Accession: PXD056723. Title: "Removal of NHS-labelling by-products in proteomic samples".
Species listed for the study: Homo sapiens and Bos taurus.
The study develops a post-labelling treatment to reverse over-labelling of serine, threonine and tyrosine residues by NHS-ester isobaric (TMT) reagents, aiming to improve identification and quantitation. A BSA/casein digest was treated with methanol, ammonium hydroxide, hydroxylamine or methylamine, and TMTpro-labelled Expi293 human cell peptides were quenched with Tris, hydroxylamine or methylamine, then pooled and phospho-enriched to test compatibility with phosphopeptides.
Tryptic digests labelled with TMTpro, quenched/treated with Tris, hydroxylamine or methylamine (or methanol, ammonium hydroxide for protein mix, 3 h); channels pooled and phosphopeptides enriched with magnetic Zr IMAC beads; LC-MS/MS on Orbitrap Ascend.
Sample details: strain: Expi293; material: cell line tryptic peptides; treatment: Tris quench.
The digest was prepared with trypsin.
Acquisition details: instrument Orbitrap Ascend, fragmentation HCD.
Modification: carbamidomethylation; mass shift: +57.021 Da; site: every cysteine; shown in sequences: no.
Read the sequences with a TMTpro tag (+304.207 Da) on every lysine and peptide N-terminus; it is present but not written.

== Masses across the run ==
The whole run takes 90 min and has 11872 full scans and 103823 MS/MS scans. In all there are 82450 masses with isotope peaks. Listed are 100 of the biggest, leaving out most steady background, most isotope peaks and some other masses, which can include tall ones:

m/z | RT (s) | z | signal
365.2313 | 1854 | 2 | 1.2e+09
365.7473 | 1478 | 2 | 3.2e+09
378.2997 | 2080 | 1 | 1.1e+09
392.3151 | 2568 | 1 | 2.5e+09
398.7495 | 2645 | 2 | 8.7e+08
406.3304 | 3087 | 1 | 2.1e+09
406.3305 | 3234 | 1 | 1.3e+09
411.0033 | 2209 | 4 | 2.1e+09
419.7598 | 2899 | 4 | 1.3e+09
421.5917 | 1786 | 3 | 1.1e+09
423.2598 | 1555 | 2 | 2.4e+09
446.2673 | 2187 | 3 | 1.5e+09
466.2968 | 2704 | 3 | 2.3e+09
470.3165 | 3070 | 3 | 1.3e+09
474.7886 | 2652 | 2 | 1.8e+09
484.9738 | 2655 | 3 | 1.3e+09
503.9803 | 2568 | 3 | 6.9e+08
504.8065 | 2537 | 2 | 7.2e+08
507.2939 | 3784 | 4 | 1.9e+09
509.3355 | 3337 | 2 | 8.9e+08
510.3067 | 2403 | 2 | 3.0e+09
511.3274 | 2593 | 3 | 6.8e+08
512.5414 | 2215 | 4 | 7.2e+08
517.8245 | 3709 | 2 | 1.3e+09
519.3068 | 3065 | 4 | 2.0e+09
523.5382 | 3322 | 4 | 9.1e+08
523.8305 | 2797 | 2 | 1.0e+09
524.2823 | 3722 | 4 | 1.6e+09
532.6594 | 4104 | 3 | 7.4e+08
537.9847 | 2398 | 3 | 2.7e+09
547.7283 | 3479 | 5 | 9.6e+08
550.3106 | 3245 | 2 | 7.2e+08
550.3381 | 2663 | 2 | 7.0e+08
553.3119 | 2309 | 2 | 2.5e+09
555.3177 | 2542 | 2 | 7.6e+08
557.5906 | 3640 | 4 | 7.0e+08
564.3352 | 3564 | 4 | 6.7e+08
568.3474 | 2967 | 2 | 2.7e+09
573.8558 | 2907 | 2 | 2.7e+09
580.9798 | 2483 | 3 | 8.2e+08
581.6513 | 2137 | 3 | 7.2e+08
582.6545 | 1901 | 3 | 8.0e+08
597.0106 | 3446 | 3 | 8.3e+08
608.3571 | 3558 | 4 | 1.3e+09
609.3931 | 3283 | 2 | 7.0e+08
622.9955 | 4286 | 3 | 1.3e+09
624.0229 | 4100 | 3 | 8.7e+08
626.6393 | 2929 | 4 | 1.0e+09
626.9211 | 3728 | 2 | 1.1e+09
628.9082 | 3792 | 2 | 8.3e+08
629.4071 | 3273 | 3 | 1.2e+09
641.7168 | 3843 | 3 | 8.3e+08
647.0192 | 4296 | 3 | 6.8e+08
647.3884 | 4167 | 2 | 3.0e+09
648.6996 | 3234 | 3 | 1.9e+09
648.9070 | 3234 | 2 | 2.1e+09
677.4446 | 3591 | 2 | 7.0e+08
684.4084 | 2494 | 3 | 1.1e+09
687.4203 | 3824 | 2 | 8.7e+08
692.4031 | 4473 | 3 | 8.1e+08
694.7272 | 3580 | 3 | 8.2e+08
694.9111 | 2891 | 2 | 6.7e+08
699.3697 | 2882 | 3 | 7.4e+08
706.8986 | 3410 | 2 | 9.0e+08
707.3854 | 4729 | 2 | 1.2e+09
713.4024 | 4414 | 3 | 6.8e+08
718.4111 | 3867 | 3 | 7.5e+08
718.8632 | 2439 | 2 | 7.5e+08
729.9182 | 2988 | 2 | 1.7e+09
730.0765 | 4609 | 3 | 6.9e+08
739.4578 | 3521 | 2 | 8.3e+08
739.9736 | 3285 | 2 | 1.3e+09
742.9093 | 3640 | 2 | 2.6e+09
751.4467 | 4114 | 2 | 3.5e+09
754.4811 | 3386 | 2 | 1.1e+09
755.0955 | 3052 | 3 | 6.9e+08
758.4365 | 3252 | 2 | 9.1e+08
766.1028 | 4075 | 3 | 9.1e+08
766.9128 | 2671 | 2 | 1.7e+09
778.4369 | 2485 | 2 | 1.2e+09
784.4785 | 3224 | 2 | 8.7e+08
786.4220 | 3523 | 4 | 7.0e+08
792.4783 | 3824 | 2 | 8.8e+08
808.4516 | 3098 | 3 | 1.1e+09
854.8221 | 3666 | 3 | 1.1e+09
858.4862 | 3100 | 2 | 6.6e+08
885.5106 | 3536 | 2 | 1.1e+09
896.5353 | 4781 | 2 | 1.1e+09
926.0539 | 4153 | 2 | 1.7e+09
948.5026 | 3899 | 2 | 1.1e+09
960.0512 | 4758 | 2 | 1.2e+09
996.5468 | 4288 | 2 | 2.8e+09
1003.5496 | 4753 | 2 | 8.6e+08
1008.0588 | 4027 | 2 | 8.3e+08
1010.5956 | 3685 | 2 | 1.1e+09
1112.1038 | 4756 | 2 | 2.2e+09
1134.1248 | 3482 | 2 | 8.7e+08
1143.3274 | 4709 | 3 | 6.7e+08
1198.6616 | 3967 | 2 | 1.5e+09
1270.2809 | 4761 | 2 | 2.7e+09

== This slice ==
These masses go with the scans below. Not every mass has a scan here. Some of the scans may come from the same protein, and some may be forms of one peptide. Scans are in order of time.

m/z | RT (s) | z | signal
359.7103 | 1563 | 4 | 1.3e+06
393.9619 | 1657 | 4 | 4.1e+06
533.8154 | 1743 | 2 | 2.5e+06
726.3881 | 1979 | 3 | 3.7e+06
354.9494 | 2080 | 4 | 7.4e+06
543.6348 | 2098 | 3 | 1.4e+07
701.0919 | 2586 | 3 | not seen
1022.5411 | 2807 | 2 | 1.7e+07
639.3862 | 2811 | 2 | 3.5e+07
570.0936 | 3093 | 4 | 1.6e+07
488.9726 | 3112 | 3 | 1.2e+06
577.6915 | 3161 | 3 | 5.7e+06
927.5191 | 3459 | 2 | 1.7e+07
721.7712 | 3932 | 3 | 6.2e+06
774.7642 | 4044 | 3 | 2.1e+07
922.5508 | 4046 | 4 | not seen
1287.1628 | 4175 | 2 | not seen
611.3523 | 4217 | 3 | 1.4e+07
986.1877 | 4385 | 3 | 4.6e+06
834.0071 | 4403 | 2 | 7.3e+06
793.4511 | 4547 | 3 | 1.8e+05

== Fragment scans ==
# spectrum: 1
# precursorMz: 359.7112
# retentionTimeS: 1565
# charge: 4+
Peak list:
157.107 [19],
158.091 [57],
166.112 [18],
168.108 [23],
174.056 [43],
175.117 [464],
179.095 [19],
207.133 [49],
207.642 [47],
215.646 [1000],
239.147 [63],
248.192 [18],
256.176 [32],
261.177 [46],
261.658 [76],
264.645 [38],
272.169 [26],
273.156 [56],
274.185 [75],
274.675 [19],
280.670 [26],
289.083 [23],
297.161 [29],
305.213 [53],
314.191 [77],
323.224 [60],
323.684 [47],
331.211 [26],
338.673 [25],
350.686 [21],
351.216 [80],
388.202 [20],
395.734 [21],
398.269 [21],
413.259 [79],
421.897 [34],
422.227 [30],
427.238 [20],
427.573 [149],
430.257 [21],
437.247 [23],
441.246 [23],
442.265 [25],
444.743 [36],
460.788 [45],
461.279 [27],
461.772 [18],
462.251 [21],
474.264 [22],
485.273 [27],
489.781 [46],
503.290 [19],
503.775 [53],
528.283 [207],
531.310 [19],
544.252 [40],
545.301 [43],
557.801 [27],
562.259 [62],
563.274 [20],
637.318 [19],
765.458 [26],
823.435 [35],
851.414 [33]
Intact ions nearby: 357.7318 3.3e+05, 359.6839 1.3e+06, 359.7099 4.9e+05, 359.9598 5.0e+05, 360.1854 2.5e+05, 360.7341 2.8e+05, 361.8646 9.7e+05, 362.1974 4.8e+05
Identified fragments: 175.117 [y1+], 331.211 [y2+], 166.112 [y2++], 215.646 [y3++], 323.684 [y5++], 388.202 [y6++], 444.743 [y7++], 274.675 [b2++], 395.734 [b4++], 503.775 [b6++], 157.107 [y1-H2O+], 158.091 [y1-NH3+], 314.191 [y2-NH3+], 413.259 [y3-NH3+], 207.133 [y3-NH3++], 531.310 [b2-NH3+], 256.176 [internal VR], 305.213 [intact tag]
Plausible peptides:
1. SRIESEVRR	99%

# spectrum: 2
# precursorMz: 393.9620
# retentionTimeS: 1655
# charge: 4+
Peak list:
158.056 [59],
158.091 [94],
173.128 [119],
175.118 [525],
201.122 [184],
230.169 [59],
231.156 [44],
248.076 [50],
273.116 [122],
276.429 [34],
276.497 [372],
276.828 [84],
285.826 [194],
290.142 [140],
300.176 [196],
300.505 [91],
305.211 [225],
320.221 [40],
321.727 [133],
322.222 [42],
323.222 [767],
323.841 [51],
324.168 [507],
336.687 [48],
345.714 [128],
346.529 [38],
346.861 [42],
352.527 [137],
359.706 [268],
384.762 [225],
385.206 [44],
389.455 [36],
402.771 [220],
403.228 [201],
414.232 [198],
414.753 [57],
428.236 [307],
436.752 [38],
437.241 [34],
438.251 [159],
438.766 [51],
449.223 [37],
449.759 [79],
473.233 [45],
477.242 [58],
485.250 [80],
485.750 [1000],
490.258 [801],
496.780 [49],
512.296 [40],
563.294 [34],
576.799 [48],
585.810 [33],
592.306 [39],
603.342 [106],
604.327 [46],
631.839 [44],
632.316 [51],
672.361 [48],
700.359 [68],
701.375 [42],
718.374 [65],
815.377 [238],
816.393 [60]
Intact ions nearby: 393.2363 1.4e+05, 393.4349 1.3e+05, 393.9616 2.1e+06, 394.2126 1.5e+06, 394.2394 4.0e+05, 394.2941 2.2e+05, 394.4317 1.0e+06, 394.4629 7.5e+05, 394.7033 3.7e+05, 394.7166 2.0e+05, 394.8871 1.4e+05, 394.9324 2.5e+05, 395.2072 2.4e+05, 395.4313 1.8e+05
Identified fragments: 175.118 [y1+], 290.142 [y2+], 403.228 [y3+], 490.258 [y4+], 603.342 [y5+], 718.374 [y6+], 231.156 [b1++], 359.706 [b3++], 428.236 [b4++], 285.826 [b4+++], 485.750 [b5++], 324.168 [b5+++], 585.810 [b7++], 158.091 [y1-NH3+], 273.116 [y2-NH3+], 473.233 [y4-NH3+], 700.359 [y6-H2O+], 701.375 [b3-NH3+], 477.242 [b5-NH3++], 576.799 [b7-H2O++], 389.455 [precursor-H2O++++], 173.128 [internal IS-CO], 201.122 [internal IS], 305.211 [intact tag]
Plausible peptides:
1. RQEHDISLDR	99%

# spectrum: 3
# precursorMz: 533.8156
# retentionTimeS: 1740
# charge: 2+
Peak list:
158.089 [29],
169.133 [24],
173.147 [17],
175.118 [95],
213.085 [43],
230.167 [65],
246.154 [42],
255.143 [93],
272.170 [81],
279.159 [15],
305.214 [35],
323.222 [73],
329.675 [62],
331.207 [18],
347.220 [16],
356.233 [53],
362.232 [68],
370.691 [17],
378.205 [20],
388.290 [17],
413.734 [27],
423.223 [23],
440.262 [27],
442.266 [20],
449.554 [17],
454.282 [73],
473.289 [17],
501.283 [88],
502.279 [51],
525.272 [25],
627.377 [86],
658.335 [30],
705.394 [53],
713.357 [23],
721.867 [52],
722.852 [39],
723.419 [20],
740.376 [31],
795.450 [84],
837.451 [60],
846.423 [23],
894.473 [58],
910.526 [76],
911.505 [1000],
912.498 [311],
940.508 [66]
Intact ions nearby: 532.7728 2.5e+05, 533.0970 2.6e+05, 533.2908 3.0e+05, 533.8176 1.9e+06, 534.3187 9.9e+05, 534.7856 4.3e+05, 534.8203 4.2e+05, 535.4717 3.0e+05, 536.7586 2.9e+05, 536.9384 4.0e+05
Identified fragments: 175.118 [y1+], 272.170 [y2+], 440.262 [y4+], 705.394 [y7+], 362.232 [b1+], 627.377 [b4+], 795.450 [b6+], 158.089 [y1-NH3+], 255.143 [y2-NH3+], 305.214 [intact tag]
Plausible peptides:
1. GPPAPAPR	95%

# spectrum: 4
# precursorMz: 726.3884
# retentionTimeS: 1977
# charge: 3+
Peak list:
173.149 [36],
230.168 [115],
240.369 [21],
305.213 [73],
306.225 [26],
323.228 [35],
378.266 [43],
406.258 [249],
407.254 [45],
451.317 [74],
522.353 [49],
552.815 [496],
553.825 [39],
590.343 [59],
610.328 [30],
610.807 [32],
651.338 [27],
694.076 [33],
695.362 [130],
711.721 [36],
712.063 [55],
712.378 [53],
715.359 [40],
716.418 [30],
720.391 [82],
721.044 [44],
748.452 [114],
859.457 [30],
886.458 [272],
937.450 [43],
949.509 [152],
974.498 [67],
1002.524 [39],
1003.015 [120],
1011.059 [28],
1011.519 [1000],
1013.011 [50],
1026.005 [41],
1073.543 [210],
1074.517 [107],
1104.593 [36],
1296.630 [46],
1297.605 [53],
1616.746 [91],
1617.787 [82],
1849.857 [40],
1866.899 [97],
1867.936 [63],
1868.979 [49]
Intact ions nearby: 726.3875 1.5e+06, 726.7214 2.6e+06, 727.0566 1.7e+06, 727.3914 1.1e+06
Identified fragments: 451.317 [y1+], 522.353 [y2+], 748.452 [y4+], 552.815 [y7++], 610.328 [y8++], 886.458 [y14++], 406.258 [b1+], 590.343 [b3+], 1073.543 [b8+], 715.359 [b11++], 378.266 [a1+], 720.391 [precursor-H2O+++], 305.213 [intact tag]
Plausible peptides:
1. TPSPAAEDAREPEAK	99%

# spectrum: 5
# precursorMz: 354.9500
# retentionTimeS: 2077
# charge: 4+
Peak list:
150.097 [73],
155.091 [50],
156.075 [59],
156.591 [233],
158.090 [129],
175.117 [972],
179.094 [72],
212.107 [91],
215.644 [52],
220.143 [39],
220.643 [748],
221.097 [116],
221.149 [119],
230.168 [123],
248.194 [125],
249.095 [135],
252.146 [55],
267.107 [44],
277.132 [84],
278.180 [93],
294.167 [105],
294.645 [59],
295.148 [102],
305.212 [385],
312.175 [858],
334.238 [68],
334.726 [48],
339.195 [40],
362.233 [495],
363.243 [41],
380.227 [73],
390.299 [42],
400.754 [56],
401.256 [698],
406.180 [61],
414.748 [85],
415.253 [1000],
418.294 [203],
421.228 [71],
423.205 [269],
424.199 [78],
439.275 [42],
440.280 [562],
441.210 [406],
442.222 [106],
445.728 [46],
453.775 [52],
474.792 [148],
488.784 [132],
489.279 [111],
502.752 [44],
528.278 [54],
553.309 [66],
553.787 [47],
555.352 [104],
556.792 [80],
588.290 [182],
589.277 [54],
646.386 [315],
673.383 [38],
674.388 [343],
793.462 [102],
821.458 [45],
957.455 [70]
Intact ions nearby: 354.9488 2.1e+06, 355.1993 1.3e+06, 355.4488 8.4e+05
Identified fragments: no assignments
Plausible peptides: no confident match

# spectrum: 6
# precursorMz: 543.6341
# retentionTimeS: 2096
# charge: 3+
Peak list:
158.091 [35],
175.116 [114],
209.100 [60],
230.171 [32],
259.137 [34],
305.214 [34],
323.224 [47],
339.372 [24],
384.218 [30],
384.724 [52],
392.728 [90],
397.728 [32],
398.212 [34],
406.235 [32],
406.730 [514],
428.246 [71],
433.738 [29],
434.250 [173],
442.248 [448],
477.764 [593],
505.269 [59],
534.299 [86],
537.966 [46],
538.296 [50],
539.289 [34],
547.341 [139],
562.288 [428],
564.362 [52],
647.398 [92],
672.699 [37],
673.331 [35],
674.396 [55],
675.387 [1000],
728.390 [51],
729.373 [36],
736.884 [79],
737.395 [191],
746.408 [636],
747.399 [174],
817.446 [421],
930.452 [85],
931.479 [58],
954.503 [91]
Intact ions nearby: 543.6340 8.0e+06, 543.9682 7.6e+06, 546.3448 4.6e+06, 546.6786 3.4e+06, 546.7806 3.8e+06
Identified fragments: 175.116 [y1+], 505.269 [y5+], 562.288 [y6+], 746.408 [y8+], 817.446 [y9+], 954.503 [y10+], 434.250 [b1+], 547.341 [b2+], 675.387 [b3+], 406.730 [b4++], 442.248 [b5++], 477.764 [b6++], 158.091 [y1-NH3+], 259.137 [y2-NH3+], 728.390 [y8-H2O+], 729.373 [y8-NH3+], 397.728 [b4-H2O++], 398.212 [b4-NH3++], 433.738 [b5-NH3++], 647.398 [a3+], 209.100 [internal HA], 305.214 [intact tag]
Plausible peptides:
1. ELQHAALGGTATR	99%

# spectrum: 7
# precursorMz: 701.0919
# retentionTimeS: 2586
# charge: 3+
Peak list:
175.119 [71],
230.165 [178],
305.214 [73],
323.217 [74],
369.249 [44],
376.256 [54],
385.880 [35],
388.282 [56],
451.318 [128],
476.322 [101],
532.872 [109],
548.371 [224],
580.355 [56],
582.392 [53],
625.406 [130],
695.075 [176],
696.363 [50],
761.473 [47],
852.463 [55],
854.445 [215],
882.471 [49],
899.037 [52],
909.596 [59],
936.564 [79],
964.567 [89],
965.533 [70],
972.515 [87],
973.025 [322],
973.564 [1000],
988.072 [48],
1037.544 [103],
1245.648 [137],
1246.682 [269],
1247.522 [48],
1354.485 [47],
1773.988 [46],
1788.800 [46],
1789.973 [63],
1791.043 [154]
Identified fragments: 451.318 [y1+], 580.355 [y2+], 852.463 [y5+], 1037.544 [y7+], 476.322 [b3++], 532.872 [b4++], 625.406 [b6++], 761.473 [b9++], 305.214 [intact tag]
Plausible peptides:
1. KITIGQGNTEK	99%

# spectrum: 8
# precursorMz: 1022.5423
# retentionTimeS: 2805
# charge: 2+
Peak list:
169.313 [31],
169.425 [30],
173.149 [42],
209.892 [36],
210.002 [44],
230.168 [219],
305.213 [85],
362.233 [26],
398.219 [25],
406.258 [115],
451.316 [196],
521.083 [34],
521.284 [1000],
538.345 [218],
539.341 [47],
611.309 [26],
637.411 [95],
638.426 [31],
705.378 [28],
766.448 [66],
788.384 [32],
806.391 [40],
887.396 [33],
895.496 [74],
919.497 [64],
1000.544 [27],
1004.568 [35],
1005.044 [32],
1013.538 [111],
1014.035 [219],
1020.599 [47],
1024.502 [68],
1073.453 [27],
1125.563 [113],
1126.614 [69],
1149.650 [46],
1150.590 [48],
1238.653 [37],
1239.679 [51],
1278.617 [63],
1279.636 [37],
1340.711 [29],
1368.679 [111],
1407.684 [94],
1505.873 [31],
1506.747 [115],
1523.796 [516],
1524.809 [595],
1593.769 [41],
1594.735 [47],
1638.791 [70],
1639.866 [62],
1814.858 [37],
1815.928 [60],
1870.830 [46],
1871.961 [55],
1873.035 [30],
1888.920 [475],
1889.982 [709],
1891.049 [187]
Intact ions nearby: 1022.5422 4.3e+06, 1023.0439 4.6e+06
Identified fragments: 451.316 [y1+], 538.345 [y2+], 637.411 [y3+], 766.448 [y4+], 895.496 [y5+], 1238.653 [y8+], 1523.796 [y11+], 406.258 [b1+], 521.284 [b2+], 705.378 [b4+], 919.497 [b6+], 1278.617 [b9+], 1407.684 [b10+], 1506.747 [b11+], 1593.769 [b12+], 1013.538 [precursor-H2O++], 1014.035 [precursor-NH3++], 305.213 [intact tag], 1524.809 [y11+ 13C]
Plausible peptides:
1. TDPSTLTEEEVSK	99%

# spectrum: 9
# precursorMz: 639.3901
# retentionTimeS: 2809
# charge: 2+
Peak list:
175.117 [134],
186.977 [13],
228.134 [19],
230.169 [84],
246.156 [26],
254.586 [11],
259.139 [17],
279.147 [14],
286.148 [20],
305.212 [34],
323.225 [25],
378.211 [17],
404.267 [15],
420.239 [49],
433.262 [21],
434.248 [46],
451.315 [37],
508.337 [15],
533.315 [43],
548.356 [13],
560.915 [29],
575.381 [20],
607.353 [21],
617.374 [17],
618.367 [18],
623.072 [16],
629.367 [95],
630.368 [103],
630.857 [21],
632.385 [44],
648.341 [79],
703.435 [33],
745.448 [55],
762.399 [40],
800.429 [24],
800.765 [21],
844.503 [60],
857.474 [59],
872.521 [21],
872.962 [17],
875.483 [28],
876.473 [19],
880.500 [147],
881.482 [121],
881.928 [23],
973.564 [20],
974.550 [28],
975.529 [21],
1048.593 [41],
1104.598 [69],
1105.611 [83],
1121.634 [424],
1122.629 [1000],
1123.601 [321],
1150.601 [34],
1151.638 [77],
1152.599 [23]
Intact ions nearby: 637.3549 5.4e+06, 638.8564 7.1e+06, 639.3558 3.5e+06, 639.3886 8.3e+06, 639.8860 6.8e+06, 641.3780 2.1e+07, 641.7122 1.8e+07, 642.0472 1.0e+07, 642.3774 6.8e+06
Identified fragments: no assignments
Plausible peptides: no confident match

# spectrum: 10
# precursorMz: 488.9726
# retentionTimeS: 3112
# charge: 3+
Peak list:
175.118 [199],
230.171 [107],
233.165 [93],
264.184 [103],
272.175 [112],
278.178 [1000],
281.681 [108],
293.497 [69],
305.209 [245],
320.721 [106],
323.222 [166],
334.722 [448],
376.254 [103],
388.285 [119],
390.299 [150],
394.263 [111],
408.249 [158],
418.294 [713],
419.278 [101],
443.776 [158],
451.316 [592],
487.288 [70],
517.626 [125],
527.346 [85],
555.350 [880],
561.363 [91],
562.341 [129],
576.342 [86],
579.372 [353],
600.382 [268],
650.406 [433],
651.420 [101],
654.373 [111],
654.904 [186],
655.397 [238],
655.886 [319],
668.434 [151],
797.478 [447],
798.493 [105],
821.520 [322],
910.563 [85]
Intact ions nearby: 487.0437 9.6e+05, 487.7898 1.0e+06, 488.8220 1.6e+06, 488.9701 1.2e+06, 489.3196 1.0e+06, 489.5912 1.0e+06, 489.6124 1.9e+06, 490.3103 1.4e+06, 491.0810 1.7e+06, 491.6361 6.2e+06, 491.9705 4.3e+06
Identified fragments: 451.316 [y1+], 579.372 [y2+], 650.406 [y3+], 797.478 [y4+], 910.563 [y5+], 418.294 [b1+], 555.350 [b2+], 278.178 [b2++], 668.434 [b3+], 334.722 [b3++], 408.249 [b4++], 443.776 [b5++], 561.363 [y2-H2O+], 562.341 [y2-NH3+], 281.681 [y2-NH3++], 390.299 [a1+], 305.209 [intact tag]
Plausible peptides:
1. IHIFAQK	99%

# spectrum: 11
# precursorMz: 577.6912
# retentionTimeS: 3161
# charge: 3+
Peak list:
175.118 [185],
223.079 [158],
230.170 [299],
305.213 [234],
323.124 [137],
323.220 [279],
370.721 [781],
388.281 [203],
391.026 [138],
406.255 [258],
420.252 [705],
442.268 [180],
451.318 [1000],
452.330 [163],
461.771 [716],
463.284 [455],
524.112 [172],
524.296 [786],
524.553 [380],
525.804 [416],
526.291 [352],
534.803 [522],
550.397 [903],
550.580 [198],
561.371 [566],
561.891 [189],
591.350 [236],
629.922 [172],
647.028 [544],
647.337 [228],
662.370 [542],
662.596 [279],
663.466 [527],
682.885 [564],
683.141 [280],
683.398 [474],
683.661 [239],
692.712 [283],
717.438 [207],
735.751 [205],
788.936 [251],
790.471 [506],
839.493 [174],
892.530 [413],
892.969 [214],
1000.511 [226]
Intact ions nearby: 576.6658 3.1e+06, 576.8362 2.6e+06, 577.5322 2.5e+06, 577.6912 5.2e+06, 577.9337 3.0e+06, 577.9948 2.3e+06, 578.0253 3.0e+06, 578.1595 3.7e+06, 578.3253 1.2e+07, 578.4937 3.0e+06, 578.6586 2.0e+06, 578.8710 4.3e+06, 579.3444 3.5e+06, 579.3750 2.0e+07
Identified fragments: 451.318 [y1+], 550.397 [y2+], 663.466 [y3+], 442.268 [b1+], 370.721 [b4++], 839.493 [b5+], 420.252 [b5++], 534.803 [b7++], 591.350 [b8++], 461.771 [b6-H2O++], 525.804 [b7-H2O++], 526.291 [b7-NH3++], 305.213 [intact tag]
Plausible peptides:
1. HLANVTQLVK	98%

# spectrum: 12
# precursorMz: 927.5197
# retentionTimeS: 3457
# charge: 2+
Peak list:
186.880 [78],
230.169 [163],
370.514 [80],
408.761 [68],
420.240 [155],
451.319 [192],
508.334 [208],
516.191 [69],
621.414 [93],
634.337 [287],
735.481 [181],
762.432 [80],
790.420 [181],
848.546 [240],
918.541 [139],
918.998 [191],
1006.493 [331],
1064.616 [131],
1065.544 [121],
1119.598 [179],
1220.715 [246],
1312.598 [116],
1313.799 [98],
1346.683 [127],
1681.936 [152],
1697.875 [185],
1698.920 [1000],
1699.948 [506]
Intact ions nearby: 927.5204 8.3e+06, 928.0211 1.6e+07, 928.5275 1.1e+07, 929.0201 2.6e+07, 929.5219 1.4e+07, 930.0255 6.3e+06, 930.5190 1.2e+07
Identified fragments: 451.319 [y1+], 508.334 [y2+], 621.414 [y3+], 735.481 [y4+], 848.546 [y5+], 1064.616 [y7+], 1220.715 [y9+], 420.240 [b1+], 634.337 [b3+], 790.420 [b5+], 1006.493 [b7+], 1119.598 [b8+], 1346.683 [b10+], 762.432 [a5+], 918.998 [precursor-NH3++]
Plausible peptides:
1. DVDGVTDINLGK	99%

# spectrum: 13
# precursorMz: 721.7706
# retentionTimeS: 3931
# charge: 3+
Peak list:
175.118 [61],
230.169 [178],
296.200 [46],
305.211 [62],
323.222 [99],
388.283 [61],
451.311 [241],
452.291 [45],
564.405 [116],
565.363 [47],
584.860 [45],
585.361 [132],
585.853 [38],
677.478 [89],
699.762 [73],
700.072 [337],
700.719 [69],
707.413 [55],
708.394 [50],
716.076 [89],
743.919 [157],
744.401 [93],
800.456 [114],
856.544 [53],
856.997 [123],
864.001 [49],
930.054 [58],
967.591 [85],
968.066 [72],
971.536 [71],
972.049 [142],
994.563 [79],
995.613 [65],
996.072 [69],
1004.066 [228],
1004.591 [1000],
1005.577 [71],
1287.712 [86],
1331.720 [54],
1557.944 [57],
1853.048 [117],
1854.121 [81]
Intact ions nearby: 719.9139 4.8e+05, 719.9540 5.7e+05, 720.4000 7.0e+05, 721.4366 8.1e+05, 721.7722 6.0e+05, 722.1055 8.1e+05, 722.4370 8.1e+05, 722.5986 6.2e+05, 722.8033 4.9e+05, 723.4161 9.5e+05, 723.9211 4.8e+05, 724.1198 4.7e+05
Identified fragments: 451.311 [y1+], 564.405 [y2+], 677.478 [y3+], 452.291 [b1+], 565.363 [b2+], 585.361 [b5++], 743.919 [b8++], 800.456 [b9++], 856.997 [b10++], 305.211 [intact tag]
Plausible peptides:
1. FLKGDTTDLLK	99%

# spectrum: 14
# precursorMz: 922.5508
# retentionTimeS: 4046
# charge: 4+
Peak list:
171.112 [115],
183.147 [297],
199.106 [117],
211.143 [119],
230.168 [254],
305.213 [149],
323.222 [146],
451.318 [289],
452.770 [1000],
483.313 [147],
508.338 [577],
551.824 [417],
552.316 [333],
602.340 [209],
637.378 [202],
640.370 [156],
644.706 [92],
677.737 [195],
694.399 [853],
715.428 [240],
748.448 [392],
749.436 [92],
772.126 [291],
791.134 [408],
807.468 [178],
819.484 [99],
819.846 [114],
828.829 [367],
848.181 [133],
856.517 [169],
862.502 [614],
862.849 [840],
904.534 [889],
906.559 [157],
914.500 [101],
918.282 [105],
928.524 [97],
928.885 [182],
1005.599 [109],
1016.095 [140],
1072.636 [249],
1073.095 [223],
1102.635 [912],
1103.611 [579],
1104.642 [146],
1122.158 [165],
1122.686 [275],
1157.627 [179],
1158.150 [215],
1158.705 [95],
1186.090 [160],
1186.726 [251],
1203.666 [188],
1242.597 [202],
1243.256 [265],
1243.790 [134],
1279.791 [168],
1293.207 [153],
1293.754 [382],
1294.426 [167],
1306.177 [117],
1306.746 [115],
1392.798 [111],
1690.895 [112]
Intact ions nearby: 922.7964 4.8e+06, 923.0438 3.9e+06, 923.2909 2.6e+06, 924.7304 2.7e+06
Identified fragments: 451.318 [y1+], 508.338 [y2+], 637.378 [y3+], 694.399 [y4+], 807.468 [y5+], 904.534 [y6+], 452.770 [y6++], 1102.635 [y8+], 551.824 [y8++], 1203.666 [y9+], 602.340 [y9++], 483.313 [b3++], 640.370 [b6++], 644.706 [b9+++], 1016.095 [b10++], 677.737 [b10+++], 1072.636 [b11++], 715.428 [b11+++], 1122.158 [b12++], 748.448 [b12+++], 772.126 [b13+++], 791.134 [b14+++], 828.829 [b15+++], 862.502 [b16+++], 918.282 [precursor-NH3++++], 171.112 [internal VA], 183.147 [internal PL-CO], 199.106 [internal TP], 211.143 [internal PL], 305.213 [intact tag]
Plausible peptides:
1. LKDQADGKYVLVAGITPTPLGEGK	90%

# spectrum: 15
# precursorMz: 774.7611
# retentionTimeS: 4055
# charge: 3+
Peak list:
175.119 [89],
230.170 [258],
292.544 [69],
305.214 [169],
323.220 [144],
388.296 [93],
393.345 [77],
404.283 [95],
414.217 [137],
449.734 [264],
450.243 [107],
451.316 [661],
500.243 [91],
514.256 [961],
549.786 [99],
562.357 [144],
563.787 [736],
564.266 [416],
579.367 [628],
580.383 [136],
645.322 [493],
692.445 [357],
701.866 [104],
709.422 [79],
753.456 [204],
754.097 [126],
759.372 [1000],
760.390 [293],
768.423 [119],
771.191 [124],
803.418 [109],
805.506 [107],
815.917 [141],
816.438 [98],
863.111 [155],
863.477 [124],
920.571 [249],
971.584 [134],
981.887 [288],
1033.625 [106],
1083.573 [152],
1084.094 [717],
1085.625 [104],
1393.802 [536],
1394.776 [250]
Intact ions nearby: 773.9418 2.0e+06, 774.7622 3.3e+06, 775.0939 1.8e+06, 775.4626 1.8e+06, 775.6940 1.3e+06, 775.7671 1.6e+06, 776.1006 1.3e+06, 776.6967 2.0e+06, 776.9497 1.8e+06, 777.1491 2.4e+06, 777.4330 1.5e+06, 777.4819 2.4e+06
Identified fragments: 451.316 [y1+], 579.367 [y2+], 692.445 [y3+], 920.571 [y5+], 404.283 [b1+], 414.217 [b6++], 449.734 [b7++], 514.256 [b8++], 563.787 [b9++], 645.322 [b10++], 701.866 [b11++], 759.372 [b12++], 815.917 [b13++], 562.357 [y2-NH3+], 768.423 [y11-NH3++], 305.214 [intact tag]
Plausible peptides:
1. VHGGDGAEVYIDLLQK	99%

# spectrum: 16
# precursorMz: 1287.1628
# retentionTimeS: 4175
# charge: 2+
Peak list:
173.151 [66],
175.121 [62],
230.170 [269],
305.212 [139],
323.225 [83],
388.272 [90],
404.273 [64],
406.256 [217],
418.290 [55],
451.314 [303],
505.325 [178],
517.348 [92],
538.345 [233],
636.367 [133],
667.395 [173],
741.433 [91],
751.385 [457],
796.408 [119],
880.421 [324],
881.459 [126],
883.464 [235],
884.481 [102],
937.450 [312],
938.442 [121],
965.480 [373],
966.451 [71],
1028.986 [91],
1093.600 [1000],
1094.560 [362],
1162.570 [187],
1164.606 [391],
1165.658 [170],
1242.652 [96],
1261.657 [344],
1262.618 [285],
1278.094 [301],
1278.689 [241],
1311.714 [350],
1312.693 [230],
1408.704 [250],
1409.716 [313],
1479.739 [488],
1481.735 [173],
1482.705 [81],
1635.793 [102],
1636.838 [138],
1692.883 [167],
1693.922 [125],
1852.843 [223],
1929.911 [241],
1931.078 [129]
Identified fragments: 451.314 [y1+], 538.345 [y2+], 667.395 [y3+], 883.464 [y5+], 1093.600 [y7+], 1311.714 [y9+], 1692.883 [y13+], 406.256 [b1+], 505.325 [b2+], 636.367 [b3+], 751.385 [b4+], 880.421 [b5+], 937.450 [b6+], 1162.570 [b8+], 1261.657 [b9+], 1408.704 [b10+], 1479.739 [b11+], 305.212 [intact tag], 1409.716 [b10+ 13C]
Plausible peptides:
1. TVMDEGPQVFAPLSEESK selected as M+1	99%

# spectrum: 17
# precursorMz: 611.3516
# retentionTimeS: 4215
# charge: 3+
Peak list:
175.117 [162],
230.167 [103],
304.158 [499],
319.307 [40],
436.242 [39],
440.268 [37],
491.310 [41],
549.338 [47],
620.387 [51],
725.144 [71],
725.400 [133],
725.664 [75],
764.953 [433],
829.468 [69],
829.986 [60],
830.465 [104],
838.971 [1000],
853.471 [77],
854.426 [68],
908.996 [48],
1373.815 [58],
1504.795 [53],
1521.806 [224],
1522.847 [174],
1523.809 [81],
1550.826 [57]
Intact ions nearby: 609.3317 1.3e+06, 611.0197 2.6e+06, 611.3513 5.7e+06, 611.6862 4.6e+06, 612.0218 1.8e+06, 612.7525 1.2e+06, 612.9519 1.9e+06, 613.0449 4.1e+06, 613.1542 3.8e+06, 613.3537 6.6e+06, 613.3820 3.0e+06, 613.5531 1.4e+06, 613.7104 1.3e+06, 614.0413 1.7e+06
Identified fragments: 175.117 [y1+], 304.158 [y2+], 549.338 [b2+], 764.953 [b8++], 829.468 [b9++]
Plausible peptides:
1. MLATLFKDER	70%

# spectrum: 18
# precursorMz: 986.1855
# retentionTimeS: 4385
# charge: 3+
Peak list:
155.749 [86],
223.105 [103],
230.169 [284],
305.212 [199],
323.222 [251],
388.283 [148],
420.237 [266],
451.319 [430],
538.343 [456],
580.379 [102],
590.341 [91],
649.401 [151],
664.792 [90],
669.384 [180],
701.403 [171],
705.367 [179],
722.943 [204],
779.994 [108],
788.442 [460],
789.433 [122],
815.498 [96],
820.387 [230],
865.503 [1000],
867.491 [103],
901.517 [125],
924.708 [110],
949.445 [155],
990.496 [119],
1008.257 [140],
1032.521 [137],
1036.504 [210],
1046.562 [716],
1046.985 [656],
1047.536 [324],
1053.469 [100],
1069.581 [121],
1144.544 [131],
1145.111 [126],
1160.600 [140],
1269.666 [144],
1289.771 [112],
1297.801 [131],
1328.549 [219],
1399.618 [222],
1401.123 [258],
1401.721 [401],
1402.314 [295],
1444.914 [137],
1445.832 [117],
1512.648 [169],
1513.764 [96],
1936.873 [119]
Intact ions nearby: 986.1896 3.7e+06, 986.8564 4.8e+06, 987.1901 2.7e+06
Identified fragments: 451.319 [y1+], 538.343 [y2+], 669.384 [y3+], 865.503 [y5+], 1297.801 [y6+], 649.401 [y6++], 722.943 [y7++], 420.237 [b1+], 590.341 [b3+], 705.367 [b4+], 820.387 [b5+], 949.445 [b6+], 1328.549 [b9+], 1399.618 [b10+], 305.212 [intact tag]
Plausible peptides:
1. DGIDDESYEAIFKPVMSK	99%

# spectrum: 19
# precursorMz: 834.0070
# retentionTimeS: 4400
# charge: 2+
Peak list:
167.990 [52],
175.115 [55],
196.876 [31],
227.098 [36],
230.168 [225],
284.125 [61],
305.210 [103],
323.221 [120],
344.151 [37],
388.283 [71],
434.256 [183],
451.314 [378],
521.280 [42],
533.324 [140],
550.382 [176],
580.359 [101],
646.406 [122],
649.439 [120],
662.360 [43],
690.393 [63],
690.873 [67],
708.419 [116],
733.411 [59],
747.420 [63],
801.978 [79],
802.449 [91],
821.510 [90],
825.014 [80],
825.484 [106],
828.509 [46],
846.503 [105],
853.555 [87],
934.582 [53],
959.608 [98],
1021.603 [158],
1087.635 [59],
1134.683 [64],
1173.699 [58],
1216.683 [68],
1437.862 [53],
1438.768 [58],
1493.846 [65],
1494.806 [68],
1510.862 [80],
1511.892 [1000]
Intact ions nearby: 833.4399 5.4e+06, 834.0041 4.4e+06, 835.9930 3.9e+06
Identified fragments: 451.314 [y1+], 580.359 [y2+], 708.419 [y3+], 821.510 [y4+], 934.582 [y5+], 1021.603 [y6+], 1134.683 [y7+], 434.256 [b1+], 533.324 [b2+], 646.406 [b3+], 959.608 [b6+], 828.509 [b5-H2O+], 825.014 [precursor-H2O++]
Plausible peptides:
1. EVLSLLQEK	99%

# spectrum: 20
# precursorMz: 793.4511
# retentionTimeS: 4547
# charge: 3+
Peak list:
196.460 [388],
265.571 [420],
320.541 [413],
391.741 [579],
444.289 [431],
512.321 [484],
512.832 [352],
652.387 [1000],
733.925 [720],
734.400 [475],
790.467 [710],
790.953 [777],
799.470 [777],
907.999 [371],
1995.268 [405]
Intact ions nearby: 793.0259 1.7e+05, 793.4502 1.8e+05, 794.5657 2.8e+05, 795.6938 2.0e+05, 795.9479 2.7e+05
Identified fragments: 799.470 [y4+], 512.321 [b7++], 733.925 [b11++], 790.467 [b12++]
Plausible peptides:
1. VHGLALQISENLFSNK	90%

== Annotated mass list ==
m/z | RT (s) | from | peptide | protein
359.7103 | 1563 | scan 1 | SRIESEVRR | ZW10
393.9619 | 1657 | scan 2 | RQEHDISLDR | SYMPK
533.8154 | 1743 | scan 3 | GPPAPAPR | TUBGCP2 (or a close relative)
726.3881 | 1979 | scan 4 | TPSPAAEDAREPEAK | SYMPK
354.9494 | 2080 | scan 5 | unlabelled | -
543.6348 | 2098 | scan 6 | ELQHAALGGTATR | SCAMP3
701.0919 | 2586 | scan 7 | KITIGQGNTEK | MTHFD1L
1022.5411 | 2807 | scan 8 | TDPSTLTEEEVSK | MTHFD1L
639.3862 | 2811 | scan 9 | unlabelled | -
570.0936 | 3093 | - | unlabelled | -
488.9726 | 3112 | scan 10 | IHIFAQK | TRIM27
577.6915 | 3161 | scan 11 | HLANVTQLVK | TRIM27
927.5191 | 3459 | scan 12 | DVDGVTDINLGK | MTHFD1L
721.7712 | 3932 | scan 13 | FLKGDTTDLLK | ZW10
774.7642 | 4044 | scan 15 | VHGGDGAEVYIDLLQK | TUBGCP2
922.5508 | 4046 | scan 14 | LKDQADGKYVLVAGITPTPLGEGK | MTHFD1L
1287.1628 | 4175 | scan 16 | TVMDEGPQVFAPLSEESK selected as M+1 | ZW10
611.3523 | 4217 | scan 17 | MLATLFKDER (uncertain) | COPS4, if the peptide is right
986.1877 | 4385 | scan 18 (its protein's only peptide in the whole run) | DGIDDESYEAIFKPVMSK | HDAC1 (rests on one peptide)
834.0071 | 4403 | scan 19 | EVLSLLQEK | MTHFD1L
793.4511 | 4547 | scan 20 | VHGLALQISENLFSNK | MTHFD1L

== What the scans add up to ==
- Scans 1, 13 and 16: 3 peptides of Centromere/kinetochore protein zw10 homolog (ZW10, O43264). These scans cover residues 75-83, 380-390 and 688-705 of its 779 residues.
- Scans 2 and 4: 2 peptides of Symplekin (SYMPK, Q92797). These scans cover residues 206-215 and 1257-1271 of its 1274 residues.
- Scans 3 and 15: 2 peptides of Gamma-tubulin complex component 2 (TUBGCP2, Q9BSJ2). These scans cover residues 19-34 and 889-896 of its 902 residues. 1 of the peptides could also come from a close relative.
- Scans 7, 8, 12, 14, 19 and 20: 6 peptides of Monofunctional C1-tetrahydrofolate synthase, mitochondrial (MTHFD1L, Q6UB35). These scans cover residues 84-92, 153-168, 178-189, 406-429, 548-560 and 586-596 of its 978 residues.
- Scans 10 and 11: 2 peptides of Zinc finger protein RFP (TRIM27, P14373). These scans cover residues 70-79 and 277-283 of its 513 residues.